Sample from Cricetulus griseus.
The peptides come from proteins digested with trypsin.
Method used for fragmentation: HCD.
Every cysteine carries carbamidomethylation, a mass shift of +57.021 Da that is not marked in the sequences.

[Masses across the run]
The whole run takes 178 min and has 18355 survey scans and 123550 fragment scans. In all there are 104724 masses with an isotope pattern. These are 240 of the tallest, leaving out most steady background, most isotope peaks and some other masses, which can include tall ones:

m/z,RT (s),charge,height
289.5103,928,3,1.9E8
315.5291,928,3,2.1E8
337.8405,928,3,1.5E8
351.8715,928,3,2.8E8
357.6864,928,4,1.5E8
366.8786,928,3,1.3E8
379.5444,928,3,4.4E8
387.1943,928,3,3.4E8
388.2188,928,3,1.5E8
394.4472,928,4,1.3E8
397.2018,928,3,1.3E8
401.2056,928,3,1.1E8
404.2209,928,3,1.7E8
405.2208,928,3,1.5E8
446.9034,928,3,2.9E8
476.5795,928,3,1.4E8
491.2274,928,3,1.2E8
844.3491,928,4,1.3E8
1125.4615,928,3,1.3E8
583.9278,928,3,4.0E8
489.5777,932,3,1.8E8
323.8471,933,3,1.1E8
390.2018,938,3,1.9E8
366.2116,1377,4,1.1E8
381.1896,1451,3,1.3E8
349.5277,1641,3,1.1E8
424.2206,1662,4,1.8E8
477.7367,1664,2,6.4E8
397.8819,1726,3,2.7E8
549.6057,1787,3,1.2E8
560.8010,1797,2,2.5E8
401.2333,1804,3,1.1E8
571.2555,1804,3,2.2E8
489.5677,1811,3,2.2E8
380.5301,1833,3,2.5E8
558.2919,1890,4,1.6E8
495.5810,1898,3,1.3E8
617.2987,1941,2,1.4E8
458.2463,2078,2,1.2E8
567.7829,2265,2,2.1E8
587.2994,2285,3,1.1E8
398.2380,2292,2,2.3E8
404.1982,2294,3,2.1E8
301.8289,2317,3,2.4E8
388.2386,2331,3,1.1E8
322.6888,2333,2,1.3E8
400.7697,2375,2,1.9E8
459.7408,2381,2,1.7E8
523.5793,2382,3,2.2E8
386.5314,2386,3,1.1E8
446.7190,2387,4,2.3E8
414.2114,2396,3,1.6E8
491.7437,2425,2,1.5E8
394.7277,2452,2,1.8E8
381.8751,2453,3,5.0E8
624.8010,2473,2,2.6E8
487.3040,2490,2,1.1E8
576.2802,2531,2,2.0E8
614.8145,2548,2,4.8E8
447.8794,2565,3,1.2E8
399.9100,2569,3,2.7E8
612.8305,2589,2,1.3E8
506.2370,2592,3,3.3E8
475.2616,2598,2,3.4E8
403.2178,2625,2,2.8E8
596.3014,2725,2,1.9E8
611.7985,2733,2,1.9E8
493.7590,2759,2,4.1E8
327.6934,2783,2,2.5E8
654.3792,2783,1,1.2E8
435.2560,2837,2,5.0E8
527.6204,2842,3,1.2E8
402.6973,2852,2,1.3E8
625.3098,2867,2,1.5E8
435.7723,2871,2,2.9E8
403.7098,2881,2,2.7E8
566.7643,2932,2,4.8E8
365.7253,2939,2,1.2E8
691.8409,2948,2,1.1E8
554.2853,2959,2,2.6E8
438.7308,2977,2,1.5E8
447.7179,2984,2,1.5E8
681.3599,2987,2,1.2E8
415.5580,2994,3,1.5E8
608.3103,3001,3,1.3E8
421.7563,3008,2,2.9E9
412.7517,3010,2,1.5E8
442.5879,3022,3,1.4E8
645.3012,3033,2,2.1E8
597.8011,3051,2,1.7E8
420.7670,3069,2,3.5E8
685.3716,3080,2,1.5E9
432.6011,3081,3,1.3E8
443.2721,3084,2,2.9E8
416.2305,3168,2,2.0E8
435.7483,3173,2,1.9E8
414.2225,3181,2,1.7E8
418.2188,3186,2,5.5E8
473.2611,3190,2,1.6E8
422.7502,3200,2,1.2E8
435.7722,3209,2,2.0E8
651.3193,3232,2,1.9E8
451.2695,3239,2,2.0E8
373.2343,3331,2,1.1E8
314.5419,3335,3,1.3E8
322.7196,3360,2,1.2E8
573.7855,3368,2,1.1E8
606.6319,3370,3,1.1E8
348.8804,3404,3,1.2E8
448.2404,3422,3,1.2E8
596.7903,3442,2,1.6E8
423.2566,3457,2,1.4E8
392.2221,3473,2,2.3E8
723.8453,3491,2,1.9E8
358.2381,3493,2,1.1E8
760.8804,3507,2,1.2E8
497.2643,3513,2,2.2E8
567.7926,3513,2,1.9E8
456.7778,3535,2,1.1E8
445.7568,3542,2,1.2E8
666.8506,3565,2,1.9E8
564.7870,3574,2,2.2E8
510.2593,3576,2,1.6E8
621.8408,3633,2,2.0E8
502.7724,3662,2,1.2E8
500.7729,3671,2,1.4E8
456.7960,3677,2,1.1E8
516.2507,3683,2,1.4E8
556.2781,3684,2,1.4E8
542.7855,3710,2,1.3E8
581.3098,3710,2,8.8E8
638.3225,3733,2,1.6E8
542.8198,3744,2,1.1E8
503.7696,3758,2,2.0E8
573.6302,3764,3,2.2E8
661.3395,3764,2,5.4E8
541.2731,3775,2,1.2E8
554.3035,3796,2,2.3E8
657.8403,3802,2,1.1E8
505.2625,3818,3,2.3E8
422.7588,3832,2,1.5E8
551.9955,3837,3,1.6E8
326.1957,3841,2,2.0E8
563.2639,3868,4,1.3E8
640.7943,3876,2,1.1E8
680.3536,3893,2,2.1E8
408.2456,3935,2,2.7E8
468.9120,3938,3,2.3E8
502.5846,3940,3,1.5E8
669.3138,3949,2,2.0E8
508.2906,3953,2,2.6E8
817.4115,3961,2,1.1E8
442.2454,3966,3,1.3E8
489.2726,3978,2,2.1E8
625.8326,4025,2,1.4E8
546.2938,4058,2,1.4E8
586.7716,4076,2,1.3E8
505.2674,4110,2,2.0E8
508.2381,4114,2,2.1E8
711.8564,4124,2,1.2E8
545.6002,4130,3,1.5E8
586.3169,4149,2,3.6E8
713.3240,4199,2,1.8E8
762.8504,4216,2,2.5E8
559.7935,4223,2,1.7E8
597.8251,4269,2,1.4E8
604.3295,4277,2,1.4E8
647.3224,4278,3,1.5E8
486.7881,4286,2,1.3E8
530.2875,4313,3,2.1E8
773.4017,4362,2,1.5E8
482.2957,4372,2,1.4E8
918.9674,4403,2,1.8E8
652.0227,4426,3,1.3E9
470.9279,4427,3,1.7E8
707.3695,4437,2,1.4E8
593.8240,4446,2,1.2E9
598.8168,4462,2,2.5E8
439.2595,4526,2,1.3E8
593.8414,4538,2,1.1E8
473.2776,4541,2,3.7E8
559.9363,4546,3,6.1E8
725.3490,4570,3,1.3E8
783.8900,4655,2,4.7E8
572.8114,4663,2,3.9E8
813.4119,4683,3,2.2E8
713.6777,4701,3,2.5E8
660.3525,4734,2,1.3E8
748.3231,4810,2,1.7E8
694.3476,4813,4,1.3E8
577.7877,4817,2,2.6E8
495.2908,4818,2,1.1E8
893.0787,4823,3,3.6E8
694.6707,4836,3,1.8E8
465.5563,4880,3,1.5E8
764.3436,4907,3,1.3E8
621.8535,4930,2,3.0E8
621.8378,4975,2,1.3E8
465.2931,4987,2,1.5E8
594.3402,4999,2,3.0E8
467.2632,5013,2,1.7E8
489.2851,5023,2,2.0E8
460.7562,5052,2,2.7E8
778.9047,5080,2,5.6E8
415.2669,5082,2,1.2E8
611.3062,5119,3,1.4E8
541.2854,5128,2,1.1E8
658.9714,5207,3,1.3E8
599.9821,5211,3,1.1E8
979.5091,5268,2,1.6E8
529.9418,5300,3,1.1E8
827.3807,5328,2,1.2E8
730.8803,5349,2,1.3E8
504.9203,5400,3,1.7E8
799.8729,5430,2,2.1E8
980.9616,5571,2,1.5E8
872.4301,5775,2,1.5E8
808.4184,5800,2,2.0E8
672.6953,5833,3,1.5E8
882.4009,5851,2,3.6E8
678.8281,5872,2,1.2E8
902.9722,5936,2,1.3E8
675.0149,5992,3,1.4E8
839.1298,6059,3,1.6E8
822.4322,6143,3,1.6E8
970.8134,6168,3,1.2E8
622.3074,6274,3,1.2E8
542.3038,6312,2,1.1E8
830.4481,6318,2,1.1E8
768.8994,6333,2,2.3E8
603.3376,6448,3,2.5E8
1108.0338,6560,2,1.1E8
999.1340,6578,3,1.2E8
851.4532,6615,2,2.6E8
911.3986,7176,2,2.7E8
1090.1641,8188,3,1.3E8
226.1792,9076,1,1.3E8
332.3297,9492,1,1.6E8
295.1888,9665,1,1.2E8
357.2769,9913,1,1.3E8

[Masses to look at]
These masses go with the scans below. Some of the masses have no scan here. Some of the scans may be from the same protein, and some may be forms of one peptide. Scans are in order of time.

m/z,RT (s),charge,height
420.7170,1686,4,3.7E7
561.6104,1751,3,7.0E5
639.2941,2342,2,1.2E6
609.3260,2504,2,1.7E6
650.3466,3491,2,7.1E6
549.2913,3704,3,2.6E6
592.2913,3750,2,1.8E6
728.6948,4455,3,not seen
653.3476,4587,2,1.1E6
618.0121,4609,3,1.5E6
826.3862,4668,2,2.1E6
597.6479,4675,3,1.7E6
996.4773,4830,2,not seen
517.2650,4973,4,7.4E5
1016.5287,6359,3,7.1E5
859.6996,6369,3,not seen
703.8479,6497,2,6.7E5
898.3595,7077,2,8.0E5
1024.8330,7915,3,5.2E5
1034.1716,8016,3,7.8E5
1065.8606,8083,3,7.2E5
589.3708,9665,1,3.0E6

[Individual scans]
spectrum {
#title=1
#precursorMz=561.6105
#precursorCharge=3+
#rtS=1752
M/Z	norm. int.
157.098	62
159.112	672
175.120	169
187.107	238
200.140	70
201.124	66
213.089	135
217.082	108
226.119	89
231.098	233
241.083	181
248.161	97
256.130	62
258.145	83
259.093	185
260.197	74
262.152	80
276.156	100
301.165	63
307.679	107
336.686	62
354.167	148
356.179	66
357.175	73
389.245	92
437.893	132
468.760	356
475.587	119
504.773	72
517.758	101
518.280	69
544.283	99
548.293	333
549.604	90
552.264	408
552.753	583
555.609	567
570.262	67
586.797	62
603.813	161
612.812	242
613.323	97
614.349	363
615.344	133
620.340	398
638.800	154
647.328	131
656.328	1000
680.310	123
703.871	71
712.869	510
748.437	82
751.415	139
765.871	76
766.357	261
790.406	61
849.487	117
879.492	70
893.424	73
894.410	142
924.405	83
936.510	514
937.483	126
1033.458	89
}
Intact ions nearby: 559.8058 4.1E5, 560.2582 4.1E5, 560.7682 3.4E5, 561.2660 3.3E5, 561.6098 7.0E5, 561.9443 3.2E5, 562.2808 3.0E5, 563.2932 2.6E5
Proposed peptide: EELSESEKHPQIEK (99%)
From: Proliferation marker protein Ki-67 isoform X4 (Mki67, A0A9J7JL39)
Peaks accounted for:
int(LS)	201.12
int(SE)	217.08
int(PQ)	226.12
a2	231.10
b2-H2O	241.08
y2-H2O	258.15
b2	259.09
y2	276.16
y5++	307.68
b3-H2O	354.17
y3	389.25
y8++	504.77
y9++	548.29
precursor-H2O+++	555.61
y10-H2O++	603.81
y10++	612.81
y5	614.35
b11-H2O++	638.80
y11-H2O++	647.33
y11++	656.33
y12-H2O++	703.87
y12++	712.87
y6	751.42
y7	879.49

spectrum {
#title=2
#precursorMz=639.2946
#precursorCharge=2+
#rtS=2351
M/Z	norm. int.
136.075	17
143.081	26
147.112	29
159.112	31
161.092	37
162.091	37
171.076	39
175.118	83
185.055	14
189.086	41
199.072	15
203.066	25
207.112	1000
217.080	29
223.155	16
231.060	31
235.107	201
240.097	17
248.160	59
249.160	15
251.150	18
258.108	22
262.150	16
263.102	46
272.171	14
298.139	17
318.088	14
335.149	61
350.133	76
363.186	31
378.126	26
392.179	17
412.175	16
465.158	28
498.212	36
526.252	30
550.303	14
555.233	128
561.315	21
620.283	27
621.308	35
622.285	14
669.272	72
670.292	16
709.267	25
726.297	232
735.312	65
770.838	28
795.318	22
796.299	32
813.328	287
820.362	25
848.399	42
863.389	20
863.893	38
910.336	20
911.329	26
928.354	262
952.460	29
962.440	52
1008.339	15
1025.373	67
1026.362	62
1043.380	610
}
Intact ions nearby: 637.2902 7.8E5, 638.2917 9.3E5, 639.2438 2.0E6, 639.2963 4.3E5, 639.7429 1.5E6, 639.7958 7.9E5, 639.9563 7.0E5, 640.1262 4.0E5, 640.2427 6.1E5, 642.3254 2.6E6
Proposed peptide: ESVNLDESEGAK (90%)
From: Proliferation marker protein Ki-67 isoform X4 (Mki67, A0A9J7JL39)
Peaks accounted for:
y1	147.11
a2	189.09
b2-H2O	199.07
b2	217.08
b3-H2O	298.14
b4-H2O	412.18
b5-NH3	526.25
y6	620.28
y7	735.31
y8	848.40
y9	962.44
Probable co-eluting peptide: SFDDSGNGYCR (2+, m/z 639.24): y1 175.12, b2 235.11, y2 335.15, b3 350.13, b4 465.16, y3 498.21, y4 555.23, y5 669.27, y6 726.30, y7 813.33, y8 928.35, y9 1043.38

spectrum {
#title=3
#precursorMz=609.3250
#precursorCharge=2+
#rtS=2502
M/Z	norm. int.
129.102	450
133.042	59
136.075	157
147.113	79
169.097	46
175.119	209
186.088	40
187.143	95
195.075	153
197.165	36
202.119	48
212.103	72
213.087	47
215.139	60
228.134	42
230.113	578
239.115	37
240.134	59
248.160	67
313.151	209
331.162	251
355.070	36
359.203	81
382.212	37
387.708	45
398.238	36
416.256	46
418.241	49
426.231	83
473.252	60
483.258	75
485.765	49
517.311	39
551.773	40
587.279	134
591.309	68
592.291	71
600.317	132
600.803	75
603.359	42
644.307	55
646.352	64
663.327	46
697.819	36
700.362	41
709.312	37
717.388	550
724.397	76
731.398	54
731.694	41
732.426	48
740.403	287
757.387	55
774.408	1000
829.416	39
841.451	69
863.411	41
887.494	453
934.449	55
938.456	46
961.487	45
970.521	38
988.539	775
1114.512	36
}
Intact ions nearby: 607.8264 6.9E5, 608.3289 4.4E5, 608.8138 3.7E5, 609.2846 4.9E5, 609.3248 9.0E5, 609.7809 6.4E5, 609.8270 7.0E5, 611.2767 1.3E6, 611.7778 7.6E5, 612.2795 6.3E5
Proposed peptide: TQTLGPSASVTR (90%)
From: Proliferation marker protein Ki-67 isoform X4 (Mki67, A0A9J7JL39)
Peaks accounted for:
y1	175.12
int(TL-CO)	187.14
a2	202.12
b2-H2O	212.10
b2-NH3	213.09
int(TL)	215.14
b2	230.11
b3-H2O	313.15
b3	331.16
y8++	387.71
b4-H2O	426.23
b5-H2O	483.26
y10-H2O++	485.77
precursor-H2O++	600.32
y7-NH3	700.36
y7	717.39
y8-NH3	757.39
y8	774.41
y9	887.49
y10-H2O	970.52
y10	988.54

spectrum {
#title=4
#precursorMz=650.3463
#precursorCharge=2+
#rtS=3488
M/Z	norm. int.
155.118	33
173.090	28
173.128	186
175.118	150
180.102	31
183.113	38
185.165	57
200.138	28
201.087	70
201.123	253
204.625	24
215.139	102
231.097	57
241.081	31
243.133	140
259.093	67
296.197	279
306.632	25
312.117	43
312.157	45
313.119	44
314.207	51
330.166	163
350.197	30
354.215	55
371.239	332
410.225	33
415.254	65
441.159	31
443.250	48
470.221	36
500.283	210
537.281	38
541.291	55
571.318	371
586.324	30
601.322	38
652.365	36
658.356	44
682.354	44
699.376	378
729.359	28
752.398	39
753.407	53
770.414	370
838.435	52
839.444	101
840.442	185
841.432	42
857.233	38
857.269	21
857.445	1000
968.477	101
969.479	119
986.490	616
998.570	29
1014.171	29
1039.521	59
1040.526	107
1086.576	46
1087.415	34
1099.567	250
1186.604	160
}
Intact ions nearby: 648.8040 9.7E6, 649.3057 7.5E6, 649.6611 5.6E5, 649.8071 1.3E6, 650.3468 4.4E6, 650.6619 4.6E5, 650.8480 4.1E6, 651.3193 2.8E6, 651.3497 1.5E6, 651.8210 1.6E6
Proposed peptide: LSLESAQAEPVR (99%)
From: Proliferation marker protein Ki-67 isoform X4 (Mki67, A0A9J7JL39)
Peaks accounted for:
int(AE-CO)	173.09
a2	173.13
y1	175.12
b2-H2O	183.11
int(AE)	201.09
b2	201.12
int(LE-CO)	215.14
int(LE)	243.13
b3-H2O	296.20
int(SLE-H2O)	312.16
b3	314.21
int(SLE)	330.17
y3-NH3	354.22
y3	371.24
a4	415.25
b4	443.25
y4	500.28
y5	571.32
b6	601.32
y6-NH3	682.35
y6	699.38
y7-H2O	752.40
y7	770.41
y8	857.45
y9-H2O	968.48
y9-H2O iso1	969.48
y9	986.49
y10	1099.57
y11	1186.60

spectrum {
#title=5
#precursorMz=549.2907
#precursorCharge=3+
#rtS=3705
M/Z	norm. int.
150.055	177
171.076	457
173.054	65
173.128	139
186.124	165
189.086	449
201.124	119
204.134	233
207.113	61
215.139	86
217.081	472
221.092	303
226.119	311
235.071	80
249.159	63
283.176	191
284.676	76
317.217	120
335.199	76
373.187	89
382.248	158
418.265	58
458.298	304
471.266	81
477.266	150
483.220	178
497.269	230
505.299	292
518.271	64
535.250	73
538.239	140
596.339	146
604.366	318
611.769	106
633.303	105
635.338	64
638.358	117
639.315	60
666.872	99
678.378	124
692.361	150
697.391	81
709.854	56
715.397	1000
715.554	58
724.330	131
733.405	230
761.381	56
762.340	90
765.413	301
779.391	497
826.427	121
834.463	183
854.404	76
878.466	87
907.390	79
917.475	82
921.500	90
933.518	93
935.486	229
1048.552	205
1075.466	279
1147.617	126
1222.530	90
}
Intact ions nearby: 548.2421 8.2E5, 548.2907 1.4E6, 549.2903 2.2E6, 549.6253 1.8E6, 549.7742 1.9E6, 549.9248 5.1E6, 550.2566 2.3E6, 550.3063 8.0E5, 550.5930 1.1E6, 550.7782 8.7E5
Proposed peptide: TDPGKVDVTEVSTLGK (99%)
From: Proliferation marker protein Ki-67 isoform X4 (Mki67, A0A9J7JL39)
Peaks accounted for:
y2-H2O	186.12
a2	189.09
y4-NH3++	201.12
y2	204.13
b2	217.08
int(PGK)	283.18
y3	317.22
y4	418.27
y14+++	477.27
int(PGKVD)	497.27
y5	505.30
int(PGKVDV)	596.34
y6	604.37
y12++	638.36
y13++	666.87
y14++	715.40
y7	733.41
y8	834.46
y9	933.52
y10	1048.55
y11	1147.62
Probable co-eluting peptide: LSPQFPSEEDSFHK (3+, m/z 549.92): y4 518.27, y6 762.34, y9 1075.47, y10 1222.53

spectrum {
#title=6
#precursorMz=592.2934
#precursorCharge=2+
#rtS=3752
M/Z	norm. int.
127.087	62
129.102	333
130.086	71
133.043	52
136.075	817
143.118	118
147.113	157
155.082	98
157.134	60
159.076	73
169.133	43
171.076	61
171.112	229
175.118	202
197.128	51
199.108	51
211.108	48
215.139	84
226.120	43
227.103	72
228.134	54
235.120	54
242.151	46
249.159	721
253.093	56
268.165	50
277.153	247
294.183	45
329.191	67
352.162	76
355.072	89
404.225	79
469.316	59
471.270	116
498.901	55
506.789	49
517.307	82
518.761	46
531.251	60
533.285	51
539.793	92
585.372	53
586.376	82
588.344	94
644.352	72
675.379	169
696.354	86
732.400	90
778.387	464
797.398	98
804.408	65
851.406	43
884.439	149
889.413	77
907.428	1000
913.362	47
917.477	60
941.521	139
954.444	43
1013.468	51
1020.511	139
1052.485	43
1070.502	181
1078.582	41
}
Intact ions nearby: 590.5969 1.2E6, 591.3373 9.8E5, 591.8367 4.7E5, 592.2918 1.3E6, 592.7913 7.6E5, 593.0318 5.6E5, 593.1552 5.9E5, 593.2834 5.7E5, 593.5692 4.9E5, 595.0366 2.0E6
Proposed peptide: LGESTSSDLFK (99%)
From: Proliferation marker protein Ki-67 isoform X4 (Mki67, A0A9J7JL39)
Peaks accounted for:
y1-H2O	129.10
y1-NH3	130.09
a2	143.12
y1	147.11
b2	171.11
y2-NH3	277.15
y2	294.18
y6	696.35
y7	797.40
y8	884.44
y9	1013.47
y10-H2O	1052.49
y10	1070.50

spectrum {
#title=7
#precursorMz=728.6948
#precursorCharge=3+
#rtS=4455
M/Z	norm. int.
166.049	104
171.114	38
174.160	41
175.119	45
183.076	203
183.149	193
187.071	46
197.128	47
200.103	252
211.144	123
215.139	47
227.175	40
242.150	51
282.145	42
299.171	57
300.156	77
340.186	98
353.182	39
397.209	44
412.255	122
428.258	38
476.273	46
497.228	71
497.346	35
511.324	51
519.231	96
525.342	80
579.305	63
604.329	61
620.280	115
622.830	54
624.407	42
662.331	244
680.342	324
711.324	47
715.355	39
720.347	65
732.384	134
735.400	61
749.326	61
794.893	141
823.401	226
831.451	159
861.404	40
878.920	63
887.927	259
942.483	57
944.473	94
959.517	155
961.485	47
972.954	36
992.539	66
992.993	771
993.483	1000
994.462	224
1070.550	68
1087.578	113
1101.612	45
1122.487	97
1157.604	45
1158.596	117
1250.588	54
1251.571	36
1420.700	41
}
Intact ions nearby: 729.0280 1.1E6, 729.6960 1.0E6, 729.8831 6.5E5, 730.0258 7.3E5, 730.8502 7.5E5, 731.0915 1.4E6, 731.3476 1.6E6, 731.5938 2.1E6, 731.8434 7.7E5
Proposed peptide: AQPLEGPAGLKEPFETPSCR (99%)
From: Proliferation marker protein Ki-67 isoform X4 (Mki67, A0A9J7JL39)
Peaks accounted for:
y1	175.12
b2-NH3	183.08
b2	200.10
int(AGL)	242.15
int(LEG-H2O)	282.15
int(LEG)	300.16
int(PLE)	340.19
int(PLEG)	397.21
y8++	497.23
y4	519.23
y5	620.28
y18+++	662.33
y6	749.33
y14++	794.89
y15++	823.40
y16-H2O++	878.92
y16++	887.93
y17++	944.47
y18++	992.99
y9	1122.49
y10	1250.59
y12	1420.70

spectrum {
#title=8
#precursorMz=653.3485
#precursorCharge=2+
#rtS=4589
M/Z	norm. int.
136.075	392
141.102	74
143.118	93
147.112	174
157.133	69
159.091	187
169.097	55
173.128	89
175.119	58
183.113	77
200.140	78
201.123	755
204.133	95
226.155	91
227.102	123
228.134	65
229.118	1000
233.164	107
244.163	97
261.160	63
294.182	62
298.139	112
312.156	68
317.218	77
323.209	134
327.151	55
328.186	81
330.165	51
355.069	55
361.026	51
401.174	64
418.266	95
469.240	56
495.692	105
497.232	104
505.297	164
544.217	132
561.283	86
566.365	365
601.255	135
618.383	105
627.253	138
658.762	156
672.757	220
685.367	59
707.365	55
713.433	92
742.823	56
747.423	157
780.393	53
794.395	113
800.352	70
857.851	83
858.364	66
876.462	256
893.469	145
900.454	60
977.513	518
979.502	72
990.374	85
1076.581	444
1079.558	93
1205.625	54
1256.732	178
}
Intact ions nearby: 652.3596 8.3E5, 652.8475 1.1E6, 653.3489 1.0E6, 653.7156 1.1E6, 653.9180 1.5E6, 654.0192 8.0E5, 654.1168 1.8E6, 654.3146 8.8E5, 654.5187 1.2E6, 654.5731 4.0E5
Proposed peptide: VEVTEELSTLGK with an M+1 precursor (99%)
From: Proliferation marker protein Ki-67 isoform X4 (Mki67, A0A9J7JL39)
Peaks accounted for:
y1	147.11
a2	201.12
y2	204.13
b2	229.12
int(EVT-H2O)	312.16
y3	317.22
b3	328.19
int(EVT)	330.17
y4	418.27
y5	505.30
y6	618.38
y7	747.42
y8	876.46
y9	977.51
y10	1076.58
y11	1205.63

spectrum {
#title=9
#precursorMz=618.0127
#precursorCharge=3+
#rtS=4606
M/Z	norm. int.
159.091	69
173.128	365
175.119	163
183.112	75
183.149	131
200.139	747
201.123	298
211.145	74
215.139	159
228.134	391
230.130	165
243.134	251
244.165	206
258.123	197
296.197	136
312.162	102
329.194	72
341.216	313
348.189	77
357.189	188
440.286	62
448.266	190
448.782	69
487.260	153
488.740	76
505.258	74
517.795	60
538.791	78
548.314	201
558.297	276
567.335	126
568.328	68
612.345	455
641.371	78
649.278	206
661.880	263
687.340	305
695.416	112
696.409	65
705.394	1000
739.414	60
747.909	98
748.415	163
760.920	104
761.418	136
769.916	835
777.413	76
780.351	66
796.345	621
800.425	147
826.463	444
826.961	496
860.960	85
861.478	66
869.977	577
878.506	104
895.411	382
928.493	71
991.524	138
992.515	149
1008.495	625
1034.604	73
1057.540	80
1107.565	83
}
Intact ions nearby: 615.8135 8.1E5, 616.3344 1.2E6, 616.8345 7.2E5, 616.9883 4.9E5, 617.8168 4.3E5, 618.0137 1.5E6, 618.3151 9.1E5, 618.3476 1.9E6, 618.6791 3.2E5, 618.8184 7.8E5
Proposed peptide: LSLESVQAEPVRIPASR (99%)
From: Proliferation marker protein Ki-67 isoform X4 (Mki67, A0A9J7JL39)
Peaks accounted for:
a2	173.13
y1	175.12
b2-H2O	183.11
int(IP-CO)	183.15
b2	201.12
int(IP)	211.15
int(LE-CO)	215.14
int(LE)	243.13
b3-H2O	296.20
y10++	548.31
y11++	612.35
y12++	661.88
y13++	705.39
y14++	769.92
y15++	826.46
y15++ iso1	826.96
y16++	869.98
Probable co-eluting peptide: NILVFGEDGSGK (2+, m/z 618.31): b2 228.13, b3 341.22, y4 348.19, b4 440.29, y7 649.28, y8 796.35, y9 895.41, y10 1008.50

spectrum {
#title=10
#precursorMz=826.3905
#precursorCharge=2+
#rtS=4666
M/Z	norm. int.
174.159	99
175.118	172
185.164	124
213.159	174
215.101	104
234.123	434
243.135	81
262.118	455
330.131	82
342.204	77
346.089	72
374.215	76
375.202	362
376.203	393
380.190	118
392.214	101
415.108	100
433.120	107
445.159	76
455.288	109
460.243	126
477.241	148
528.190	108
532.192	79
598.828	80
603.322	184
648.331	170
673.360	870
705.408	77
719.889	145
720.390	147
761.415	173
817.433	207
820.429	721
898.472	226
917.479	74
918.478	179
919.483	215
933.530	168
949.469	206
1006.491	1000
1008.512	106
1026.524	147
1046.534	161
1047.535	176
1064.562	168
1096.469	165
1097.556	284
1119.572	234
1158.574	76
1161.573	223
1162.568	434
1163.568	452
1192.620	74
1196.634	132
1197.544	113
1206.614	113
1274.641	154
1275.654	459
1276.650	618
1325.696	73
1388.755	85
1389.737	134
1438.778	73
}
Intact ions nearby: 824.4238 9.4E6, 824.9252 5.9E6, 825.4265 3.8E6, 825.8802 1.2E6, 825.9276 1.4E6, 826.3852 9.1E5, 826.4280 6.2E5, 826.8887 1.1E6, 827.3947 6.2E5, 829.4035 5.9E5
Proposed peptide: VDDDSLGEFPVTNSR with an M+1 precursor (90%)
From: Double PHD fingers 2 (Dpf2, A0A8C2MN04)
Peaks accounted for:
y1	175.12
b2	215.10
b3	330.13
int(DDD)	346.09
int(DDDS)	433.12
b4	445.16
y4	477.24
b5	532.19
y6	673.36
y7	820.43
y8	949.47
y9	1006.49
y10	1119.57
y11	1206.61

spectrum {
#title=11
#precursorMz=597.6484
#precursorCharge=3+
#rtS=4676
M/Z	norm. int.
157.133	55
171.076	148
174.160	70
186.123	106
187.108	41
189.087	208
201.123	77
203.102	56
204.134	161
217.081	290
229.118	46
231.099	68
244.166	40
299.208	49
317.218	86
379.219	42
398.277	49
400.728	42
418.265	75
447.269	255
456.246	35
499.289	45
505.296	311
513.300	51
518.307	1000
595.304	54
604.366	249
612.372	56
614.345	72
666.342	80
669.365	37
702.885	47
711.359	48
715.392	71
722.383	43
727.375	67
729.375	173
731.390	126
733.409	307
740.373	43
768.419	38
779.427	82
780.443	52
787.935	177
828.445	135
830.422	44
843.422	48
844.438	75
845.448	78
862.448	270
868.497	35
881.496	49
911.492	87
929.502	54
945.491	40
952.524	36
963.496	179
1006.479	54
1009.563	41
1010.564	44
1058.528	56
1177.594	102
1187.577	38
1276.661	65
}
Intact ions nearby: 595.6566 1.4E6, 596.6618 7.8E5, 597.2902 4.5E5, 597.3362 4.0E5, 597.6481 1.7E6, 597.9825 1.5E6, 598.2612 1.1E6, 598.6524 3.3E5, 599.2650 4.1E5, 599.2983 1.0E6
Proposed peptide: TDLGKVDVTEEVSTLGK (99%)
From: Proliferation marker protein Ki-67 isoform X4 (Mki67, A0A9J7JL39)
Peaks accounted for:
y2-H2O	186.12
y2-NH3	187.11
a2	189.09
y4-NH3++	201.12
int(TE-CO)	203.10
y2	204.13
b2	217.08
int(DL)	229.12
int(TE)	231.10
y3-H2O	299.21
y3	317.22
int(LGKV)	398.28
y4	418.27
b9-H2O++	456.25
y5	505.30
y6	604.37
b6	614.35
y13++	702.89
b7-H2O	711.36
y7-H2O	715.39
y14-H2O++	722.38
b7	729.38
y14++	731.39
y7	733.41
y15-NH3++	779.43
y15++	787.94
b8	828.45
y8-H2O	844.44
y16++	845.45
y8	862.45
b9	929.50
y9-H2O	945.49
y9	963.50
b10	1058.53
y11	1177.59
b11	1187.58
y12	1276.66

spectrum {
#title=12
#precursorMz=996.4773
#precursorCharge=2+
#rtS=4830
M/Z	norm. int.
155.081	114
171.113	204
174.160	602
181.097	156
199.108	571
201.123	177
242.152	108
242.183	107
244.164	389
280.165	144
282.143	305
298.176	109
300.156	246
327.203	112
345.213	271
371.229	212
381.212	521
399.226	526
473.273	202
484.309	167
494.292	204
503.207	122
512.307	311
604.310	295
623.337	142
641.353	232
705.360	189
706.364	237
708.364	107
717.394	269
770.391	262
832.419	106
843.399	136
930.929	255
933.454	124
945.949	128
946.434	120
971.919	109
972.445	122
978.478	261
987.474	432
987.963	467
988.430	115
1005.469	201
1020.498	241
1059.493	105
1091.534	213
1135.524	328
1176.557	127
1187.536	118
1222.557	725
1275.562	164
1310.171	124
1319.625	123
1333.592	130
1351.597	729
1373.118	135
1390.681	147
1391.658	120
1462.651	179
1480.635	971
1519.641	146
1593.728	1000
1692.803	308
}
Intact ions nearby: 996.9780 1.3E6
Proposed peptide: TPTVLEESDSTDIMQTPK (99%)
From: Proliferation marker protein Ki-67 isoform X4 (Mki67, A0A9J7JL39)
Peaks accounted for:
a2	171.11
b2-H2O	181.10
b2	199.11
int(TV)	201.12
y2	244.16
int(PTV-H2O)	280.17
b3-H2O	282.14
int(PTV)	298.18
b3	300.16
y3-H2O	327.20
y3	345.21
a4	371.23
b4-H2O	381.21
b4	399.23
y4	473.27
a5	484.31
b5-H2O	494.29
b5	512.31
y5	604.31
b6-H2O	623.34
b6	641.35
y6	717.39
b7	770.39
y7	832.42
y8	933.45
y17++	945.95
b9	972.45
precursor-H2O++	987.47
precursor-NH3++	987.96
y9	1020.50
b10	1059.49
y10	1135.52
y11	1222.56
b12	1275.56
y12-H2O	1333.59
y12	1351.60
y13-H2O	1462.65
y13	1480.64
y14	1593.73
y15	1692.80

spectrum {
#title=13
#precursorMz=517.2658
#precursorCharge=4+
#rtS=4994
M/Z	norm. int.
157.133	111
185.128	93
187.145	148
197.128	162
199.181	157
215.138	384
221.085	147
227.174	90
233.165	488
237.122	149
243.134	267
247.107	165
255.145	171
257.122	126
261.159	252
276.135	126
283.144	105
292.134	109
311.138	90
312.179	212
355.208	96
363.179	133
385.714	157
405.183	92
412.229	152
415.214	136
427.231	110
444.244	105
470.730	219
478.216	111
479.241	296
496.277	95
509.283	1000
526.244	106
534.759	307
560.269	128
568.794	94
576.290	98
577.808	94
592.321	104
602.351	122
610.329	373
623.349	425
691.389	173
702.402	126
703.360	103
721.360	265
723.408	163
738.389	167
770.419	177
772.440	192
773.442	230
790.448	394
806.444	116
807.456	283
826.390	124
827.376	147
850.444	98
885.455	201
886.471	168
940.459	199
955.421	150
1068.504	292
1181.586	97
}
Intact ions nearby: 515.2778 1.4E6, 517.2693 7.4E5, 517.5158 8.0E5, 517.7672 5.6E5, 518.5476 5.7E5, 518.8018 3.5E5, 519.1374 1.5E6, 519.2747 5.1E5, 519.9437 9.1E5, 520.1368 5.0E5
Proposed peptide: LEDLHGFQQLFQTPGHAK (99%)
From: Proliferation marker protein Ki-67 isoform X4 (Mki67, A0A9J7JL39)
Peaks accounted for:
a2	215.14
b2	243.13
y5++	255.15
y3	355.21
int(PGHA)	363.18
y4	412.23
b8++	470.73
y5	509.28
b9-NH3++	526.24
b9++	534.76
y6-H2O	592.32
y6	610.33
y7-NH3	721.36
y7	738.39
y8	885.46
b8	940.46
b9	1068.50
b10	1181.59

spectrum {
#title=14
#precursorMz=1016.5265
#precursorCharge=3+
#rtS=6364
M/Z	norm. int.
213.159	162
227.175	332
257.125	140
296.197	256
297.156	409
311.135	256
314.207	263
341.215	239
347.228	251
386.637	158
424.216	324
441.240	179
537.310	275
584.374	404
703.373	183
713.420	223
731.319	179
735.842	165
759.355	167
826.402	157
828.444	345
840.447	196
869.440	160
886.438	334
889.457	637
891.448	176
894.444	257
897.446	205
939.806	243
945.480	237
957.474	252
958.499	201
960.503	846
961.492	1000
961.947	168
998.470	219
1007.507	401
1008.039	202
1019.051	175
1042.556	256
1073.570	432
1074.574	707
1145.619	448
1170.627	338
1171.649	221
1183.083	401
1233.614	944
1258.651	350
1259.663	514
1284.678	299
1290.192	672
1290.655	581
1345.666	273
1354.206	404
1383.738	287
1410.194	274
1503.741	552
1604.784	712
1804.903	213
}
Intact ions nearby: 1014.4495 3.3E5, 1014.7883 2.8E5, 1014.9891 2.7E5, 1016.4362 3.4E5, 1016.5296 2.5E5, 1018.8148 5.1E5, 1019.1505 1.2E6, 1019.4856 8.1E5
Proposed peptide: QQAILYNFSSTNPAQVNGATIDEPVQLK with an M+1 precursor (80%); alternatively QQAILYNFSSTN[Deamidated]PAQVNGATIDEPVQLK (5%); alternatively none of these (15%)
From: Proliferation marker protein Ki-67 isoform X4 (Mki67, A0A9J7JL39)
Peaks accounted for under the best match:
b2	257.13
int(PAQ)	297.16
b3-NH3	311.14
int(VQL)	341.22
b4-NH3	424.22
b4	441.24
b5-NH3	537.31
y5	584.37
y6	713.42
y7	828.44
y16++	840.45
b8-H2O	960.50
b8-NH3	961.49
y11	1170.63
y12	1284.68
y13	1383.74

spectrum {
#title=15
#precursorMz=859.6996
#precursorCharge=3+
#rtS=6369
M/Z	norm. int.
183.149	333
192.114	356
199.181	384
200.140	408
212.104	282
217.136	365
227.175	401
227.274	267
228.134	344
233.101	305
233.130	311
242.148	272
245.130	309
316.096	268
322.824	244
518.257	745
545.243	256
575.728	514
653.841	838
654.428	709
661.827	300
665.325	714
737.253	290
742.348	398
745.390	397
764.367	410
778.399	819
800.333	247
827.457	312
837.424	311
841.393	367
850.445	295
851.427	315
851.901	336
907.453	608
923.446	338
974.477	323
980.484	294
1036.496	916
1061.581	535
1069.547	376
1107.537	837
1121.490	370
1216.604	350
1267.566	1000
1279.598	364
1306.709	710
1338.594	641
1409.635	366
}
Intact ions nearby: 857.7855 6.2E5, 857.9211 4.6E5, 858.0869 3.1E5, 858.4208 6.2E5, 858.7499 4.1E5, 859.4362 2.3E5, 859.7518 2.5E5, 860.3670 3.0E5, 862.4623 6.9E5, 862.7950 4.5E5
Proposed peptide: DSMGSQMTTQTAACAEELFNQEK (90%)
From: Proliferation marker protein Ki-67 isoform X4 (Mki67, A0A9J7JL39)
Peaks accounted for:
b3-H2O	316.10
y4	518.26
y5	665.33
b7	737.25
y6	778.40
y7	907.45
y8	1036.50
y9	1107.54
y10	1267.57
y11	1338.59
y12	1409.64

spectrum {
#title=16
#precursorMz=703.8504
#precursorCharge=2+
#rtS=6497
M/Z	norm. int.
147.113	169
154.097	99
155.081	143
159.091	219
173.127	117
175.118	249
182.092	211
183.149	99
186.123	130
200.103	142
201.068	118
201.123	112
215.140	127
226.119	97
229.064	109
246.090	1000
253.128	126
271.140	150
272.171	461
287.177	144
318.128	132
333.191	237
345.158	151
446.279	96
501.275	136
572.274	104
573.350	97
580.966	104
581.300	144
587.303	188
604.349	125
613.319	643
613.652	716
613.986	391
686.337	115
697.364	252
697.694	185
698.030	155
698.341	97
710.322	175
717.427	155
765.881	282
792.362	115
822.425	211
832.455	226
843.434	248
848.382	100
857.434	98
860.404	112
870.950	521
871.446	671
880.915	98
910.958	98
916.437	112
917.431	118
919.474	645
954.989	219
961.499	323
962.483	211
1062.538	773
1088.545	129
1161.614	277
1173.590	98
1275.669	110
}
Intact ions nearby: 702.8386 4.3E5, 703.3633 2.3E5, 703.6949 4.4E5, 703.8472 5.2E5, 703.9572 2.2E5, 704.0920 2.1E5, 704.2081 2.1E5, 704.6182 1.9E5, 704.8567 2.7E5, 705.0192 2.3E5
Proposed peptide: MNVTEDLSALWK (99%)
From: Proliferation marker protein Ki-67 isoform X4 (Mki67, A0A9J7JL39)
Peaks accounted for:
y1	147.11
immonium W	159.09
b2-NH3	229.06
b2	246.09
y2	333.19
b3	345.16
y3	446.28
y5	604.35
y6	717.43
y7	832.46
y8	961.50
y9	1062.54
y10	1161.61
y11	1275.67

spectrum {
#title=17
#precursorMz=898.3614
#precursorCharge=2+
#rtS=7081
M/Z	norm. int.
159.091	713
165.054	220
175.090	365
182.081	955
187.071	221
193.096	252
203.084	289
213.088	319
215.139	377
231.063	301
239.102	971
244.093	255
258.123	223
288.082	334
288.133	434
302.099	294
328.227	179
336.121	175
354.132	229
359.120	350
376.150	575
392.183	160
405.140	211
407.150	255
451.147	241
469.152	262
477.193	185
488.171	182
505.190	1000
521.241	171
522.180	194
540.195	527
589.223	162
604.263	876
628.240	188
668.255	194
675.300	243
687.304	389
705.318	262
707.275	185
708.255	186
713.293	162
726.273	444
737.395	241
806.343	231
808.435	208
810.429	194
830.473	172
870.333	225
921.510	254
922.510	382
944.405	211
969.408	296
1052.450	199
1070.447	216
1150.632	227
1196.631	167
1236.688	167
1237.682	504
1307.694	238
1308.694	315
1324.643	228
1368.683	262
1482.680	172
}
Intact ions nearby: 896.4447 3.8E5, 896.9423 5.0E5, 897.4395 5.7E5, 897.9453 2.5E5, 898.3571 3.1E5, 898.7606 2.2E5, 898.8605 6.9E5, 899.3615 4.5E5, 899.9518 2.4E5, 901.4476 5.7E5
Proposed peptide: AMYPDYEVTWADDGY (99%)
From: 14 kDa phosphohistidine phosphatase (Phpt1, G3IHB0)
Peaks accounted for:
immonium W	159.09
a2	175.09
y1	182.08
b2	203.08
y2	239.10
int(DDG)	288.08
int(ADD)	302.10
y3-H2O	336.12
y3	354.13
int(YPD)	376.15
int(YEV)	392.18
y4-H2O	451.15
y4	469.15
int(PDYE)	505.19
y5-H2O	522.18
y5	540.20
int(PDYEV)	604.26
y6-H2O	708.26
y6	726.27
b7	870.33
b8	969.41
b9-H2O	1052.45
b9	1070.45
Probable co-eluting peptide: GDADQASNILASFGLSAR (2+, m/z 896.94): b3 244.09, b4 359.12, y7 737.40, y8 808.44, y9 921.51

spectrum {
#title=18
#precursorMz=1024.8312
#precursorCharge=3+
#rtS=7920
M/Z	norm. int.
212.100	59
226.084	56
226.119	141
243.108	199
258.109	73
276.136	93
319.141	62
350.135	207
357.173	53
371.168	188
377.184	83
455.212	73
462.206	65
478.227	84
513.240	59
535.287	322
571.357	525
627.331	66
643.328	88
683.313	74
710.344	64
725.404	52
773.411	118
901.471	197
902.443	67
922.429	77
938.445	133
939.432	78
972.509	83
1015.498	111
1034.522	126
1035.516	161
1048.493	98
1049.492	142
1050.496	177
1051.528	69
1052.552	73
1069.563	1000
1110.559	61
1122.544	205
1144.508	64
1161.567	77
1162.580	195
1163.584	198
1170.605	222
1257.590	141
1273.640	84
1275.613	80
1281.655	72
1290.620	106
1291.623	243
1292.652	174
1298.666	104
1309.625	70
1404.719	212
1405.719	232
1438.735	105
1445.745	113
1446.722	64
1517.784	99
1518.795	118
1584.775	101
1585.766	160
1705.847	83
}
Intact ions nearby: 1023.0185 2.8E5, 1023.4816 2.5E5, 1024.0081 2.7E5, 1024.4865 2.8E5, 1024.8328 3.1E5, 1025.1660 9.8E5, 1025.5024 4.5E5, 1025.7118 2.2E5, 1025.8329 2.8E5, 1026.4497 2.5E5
Proposed peptide: NGAQPLEDLDGFQELFQTPAGASDPVTVR (90%)
From: Proliferation marker protein Ki-67 isoform X4 (Mki67, A0A9J7JL39)
Peaks accounted for:
b3-NH3	226.08
int(QP)	226.12
b3	243.11
int(QE)	258.11
int(FQ)	276.14
b4	371.17
int(FQT)	377.18
int(PLED)	455.21
y11++	535.29
y5	571.36
b7	710.34
y7	773.41
y9	901.47
b9	938.45
y10	972.51
y11-NH3	1052.55
y11	1069.56
y12	1170.61
b12	1257.59
y13-NH3	1281.66
y13	1298.67
y14	1445.75

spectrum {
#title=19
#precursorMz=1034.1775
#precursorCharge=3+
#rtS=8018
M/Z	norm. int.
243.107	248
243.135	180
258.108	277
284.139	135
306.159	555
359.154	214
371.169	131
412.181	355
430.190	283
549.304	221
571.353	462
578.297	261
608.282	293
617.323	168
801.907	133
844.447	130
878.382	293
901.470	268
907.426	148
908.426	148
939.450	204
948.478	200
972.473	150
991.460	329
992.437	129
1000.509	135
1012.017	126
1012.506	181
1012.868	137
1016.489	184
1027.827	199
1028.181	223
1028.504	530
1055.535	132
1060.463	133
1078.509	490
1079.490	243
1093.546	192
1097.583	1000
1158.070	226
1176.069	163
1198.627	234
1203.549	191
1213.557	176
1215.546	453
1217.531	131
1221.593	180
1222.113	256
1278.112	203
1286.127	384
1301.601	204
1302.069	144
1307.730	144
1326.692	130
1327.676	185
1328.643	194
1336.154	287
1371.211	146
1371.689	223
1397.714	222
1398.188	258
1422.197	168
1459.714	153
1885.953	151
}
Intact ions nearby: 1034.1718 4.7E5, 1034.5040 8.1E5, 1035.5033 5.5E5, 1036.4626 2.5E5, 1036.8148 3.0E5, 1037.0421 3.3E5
Proposed peptide: NGAQPLEDLDGFQELFQTPVGASDPVTVR (90%)
From: Proliferation marker protein Ki-67 isoform X4 (Mki67, A0A9J7JL39)
Peaks accounted for:
b3	243.11
b4	371.17
y11++	549.30
y5	571.35
y8	844.45
y9	901.47
precursor-H2O+++	1028.18
precursor-NH3+++	1028.50
y11	1097.58
y12	1198.63
y13	1326.69
Probable co-eluting peptide: DAATAVEQEKEILLEMIHSIQNSQDMR (3+, m/z 1033.84): b3 258.11, y2 306.16, b4 359.15, b5 430.19, y8 991.46, y10 1215.55

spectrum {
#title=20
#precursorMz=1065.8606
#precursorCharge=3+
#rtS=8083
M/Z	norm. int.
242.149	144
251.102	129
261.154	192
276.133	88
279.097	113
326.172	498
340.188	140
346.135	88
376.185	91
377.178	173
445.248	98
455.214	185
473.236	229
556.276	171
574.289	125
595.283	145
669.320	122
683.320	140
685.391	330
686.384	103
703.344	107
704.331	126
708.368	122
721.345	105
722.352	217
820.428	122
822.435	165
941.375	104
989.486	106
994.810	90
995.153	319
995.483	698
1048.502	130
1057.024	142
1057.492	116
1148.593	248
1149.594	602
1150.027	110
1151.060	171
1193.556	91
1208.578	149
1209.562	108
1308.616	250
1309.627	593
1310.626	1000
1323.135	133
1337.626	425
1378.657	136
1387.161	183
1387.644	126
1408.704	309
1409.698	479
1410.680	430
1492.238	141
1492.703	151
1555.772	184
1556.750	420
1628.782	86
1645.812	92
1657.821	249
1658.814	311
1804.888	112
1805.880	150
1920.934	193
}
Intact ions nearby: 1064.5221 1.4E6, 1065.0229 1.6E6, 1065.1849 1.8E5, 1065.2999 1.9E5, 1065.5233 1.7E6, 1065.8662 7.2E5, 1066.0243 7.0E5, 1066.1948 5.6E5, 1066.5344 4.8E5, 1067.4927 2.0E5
Proposed peptide: VLPLEDLDGFQ[Deamidated]ELFQIPDHSTDPVIDNK (45%); alternatively VLPLEDLDGFQELFQ[Deamidated]IPDHSTDPVIDNK (40%); alternatively none of these (15%)
From: Proliferation marker protein Ki-67 isoform X4 (Mki67, A0A9J7JL39)
Peaks accounted for under the best match:
y2	261.15
y3	376.19
y12++	669.32
y6	685.39
y26+++	995.15
y26+++ iso1	995.48
y20++	1151.06
y21++	1208.58
y12	1337.63
y24-NH3++	1378.66
y24++	1387.16
b25++	1410.68
y26++	1492.24

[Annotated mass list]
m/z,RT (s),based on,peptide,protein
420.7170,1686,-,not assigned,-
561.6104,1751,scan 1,EELSESEKHPQIEK,Mki67
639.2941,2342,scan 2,ESVNLDESEGAK,Mki67
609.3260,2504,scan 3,TQTLGPSASVTR,Mki67
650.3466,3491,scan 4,LSLESAQAEPVR,Mki67
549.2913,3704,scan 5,TDPGKVDVTEVSTLGK,Mki67
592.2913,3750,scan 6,LGESTSSDLFK,Mki67
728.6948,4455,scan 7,AQPLEGPAGLKEPFETPSCR,Mki67
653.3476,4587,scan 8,VEVTEELSTLGK with an M+1 precursor,Mki67
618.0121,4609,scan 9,LSLESVQAEPVRIPASR,Mki67
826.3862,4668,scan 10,VDDDSLGEFPVTNSR with an M+1 precursor,Dpf2
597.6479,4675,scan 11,TDLGKVDVTEEVSTLGK,Mki67
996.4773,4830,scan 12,TPTVLEESDSTDIMQTPK,Mki67
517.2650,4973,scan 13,LEDLHGFQQLFQTPGHAK,Mki67
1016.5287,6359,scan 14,QQAILYNFSSTNPAQVNGATIDEPVQLK with an M+1 precursor (uncertain),Mki67
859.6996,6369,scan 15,DSMGSQMTTQTAACAEELFNQEK,Mki67
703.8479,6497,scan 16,MNVTEDLSALWK,Mki67
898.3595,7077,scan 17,AMYPDYEVTWADDGY,Phpt1
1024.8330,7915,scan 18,NGAQPLEDLDGFQELFQTPAGASDPVTVR,Mki67
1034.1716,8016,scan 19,NGAQPLEDLDGFQELFQTPVGASDPVTVR,Mki67
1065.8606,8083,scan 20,VLPLEDLDGFQ[Deamidated]ELFQIPDHSTDPVIDNK (site uncertain),Mki67
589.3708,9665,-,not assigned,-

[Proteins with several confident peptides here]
- Scans 1, 2, 3, 4, 5, 6, 7, 8, 9, 11, 12, 13, 14, 15, 16, 18, 19 and 20: 18 peptides of Proliferation marker protein Ki-67 isoform X4 (Mki67, A0A9J7JL39). These scans cover residues 56-83, 193-203, 351-362, 916-938, 985-1004, 1248-1259, 1492-1508, 1636-1652, 1756-1771, 1886-1899, 1946-1963, 2001-2012, 2060-2087, 2158-2169, 2301-2329, 2383-2400, 2481-2492 and 2543-2571 of its 3583 residues.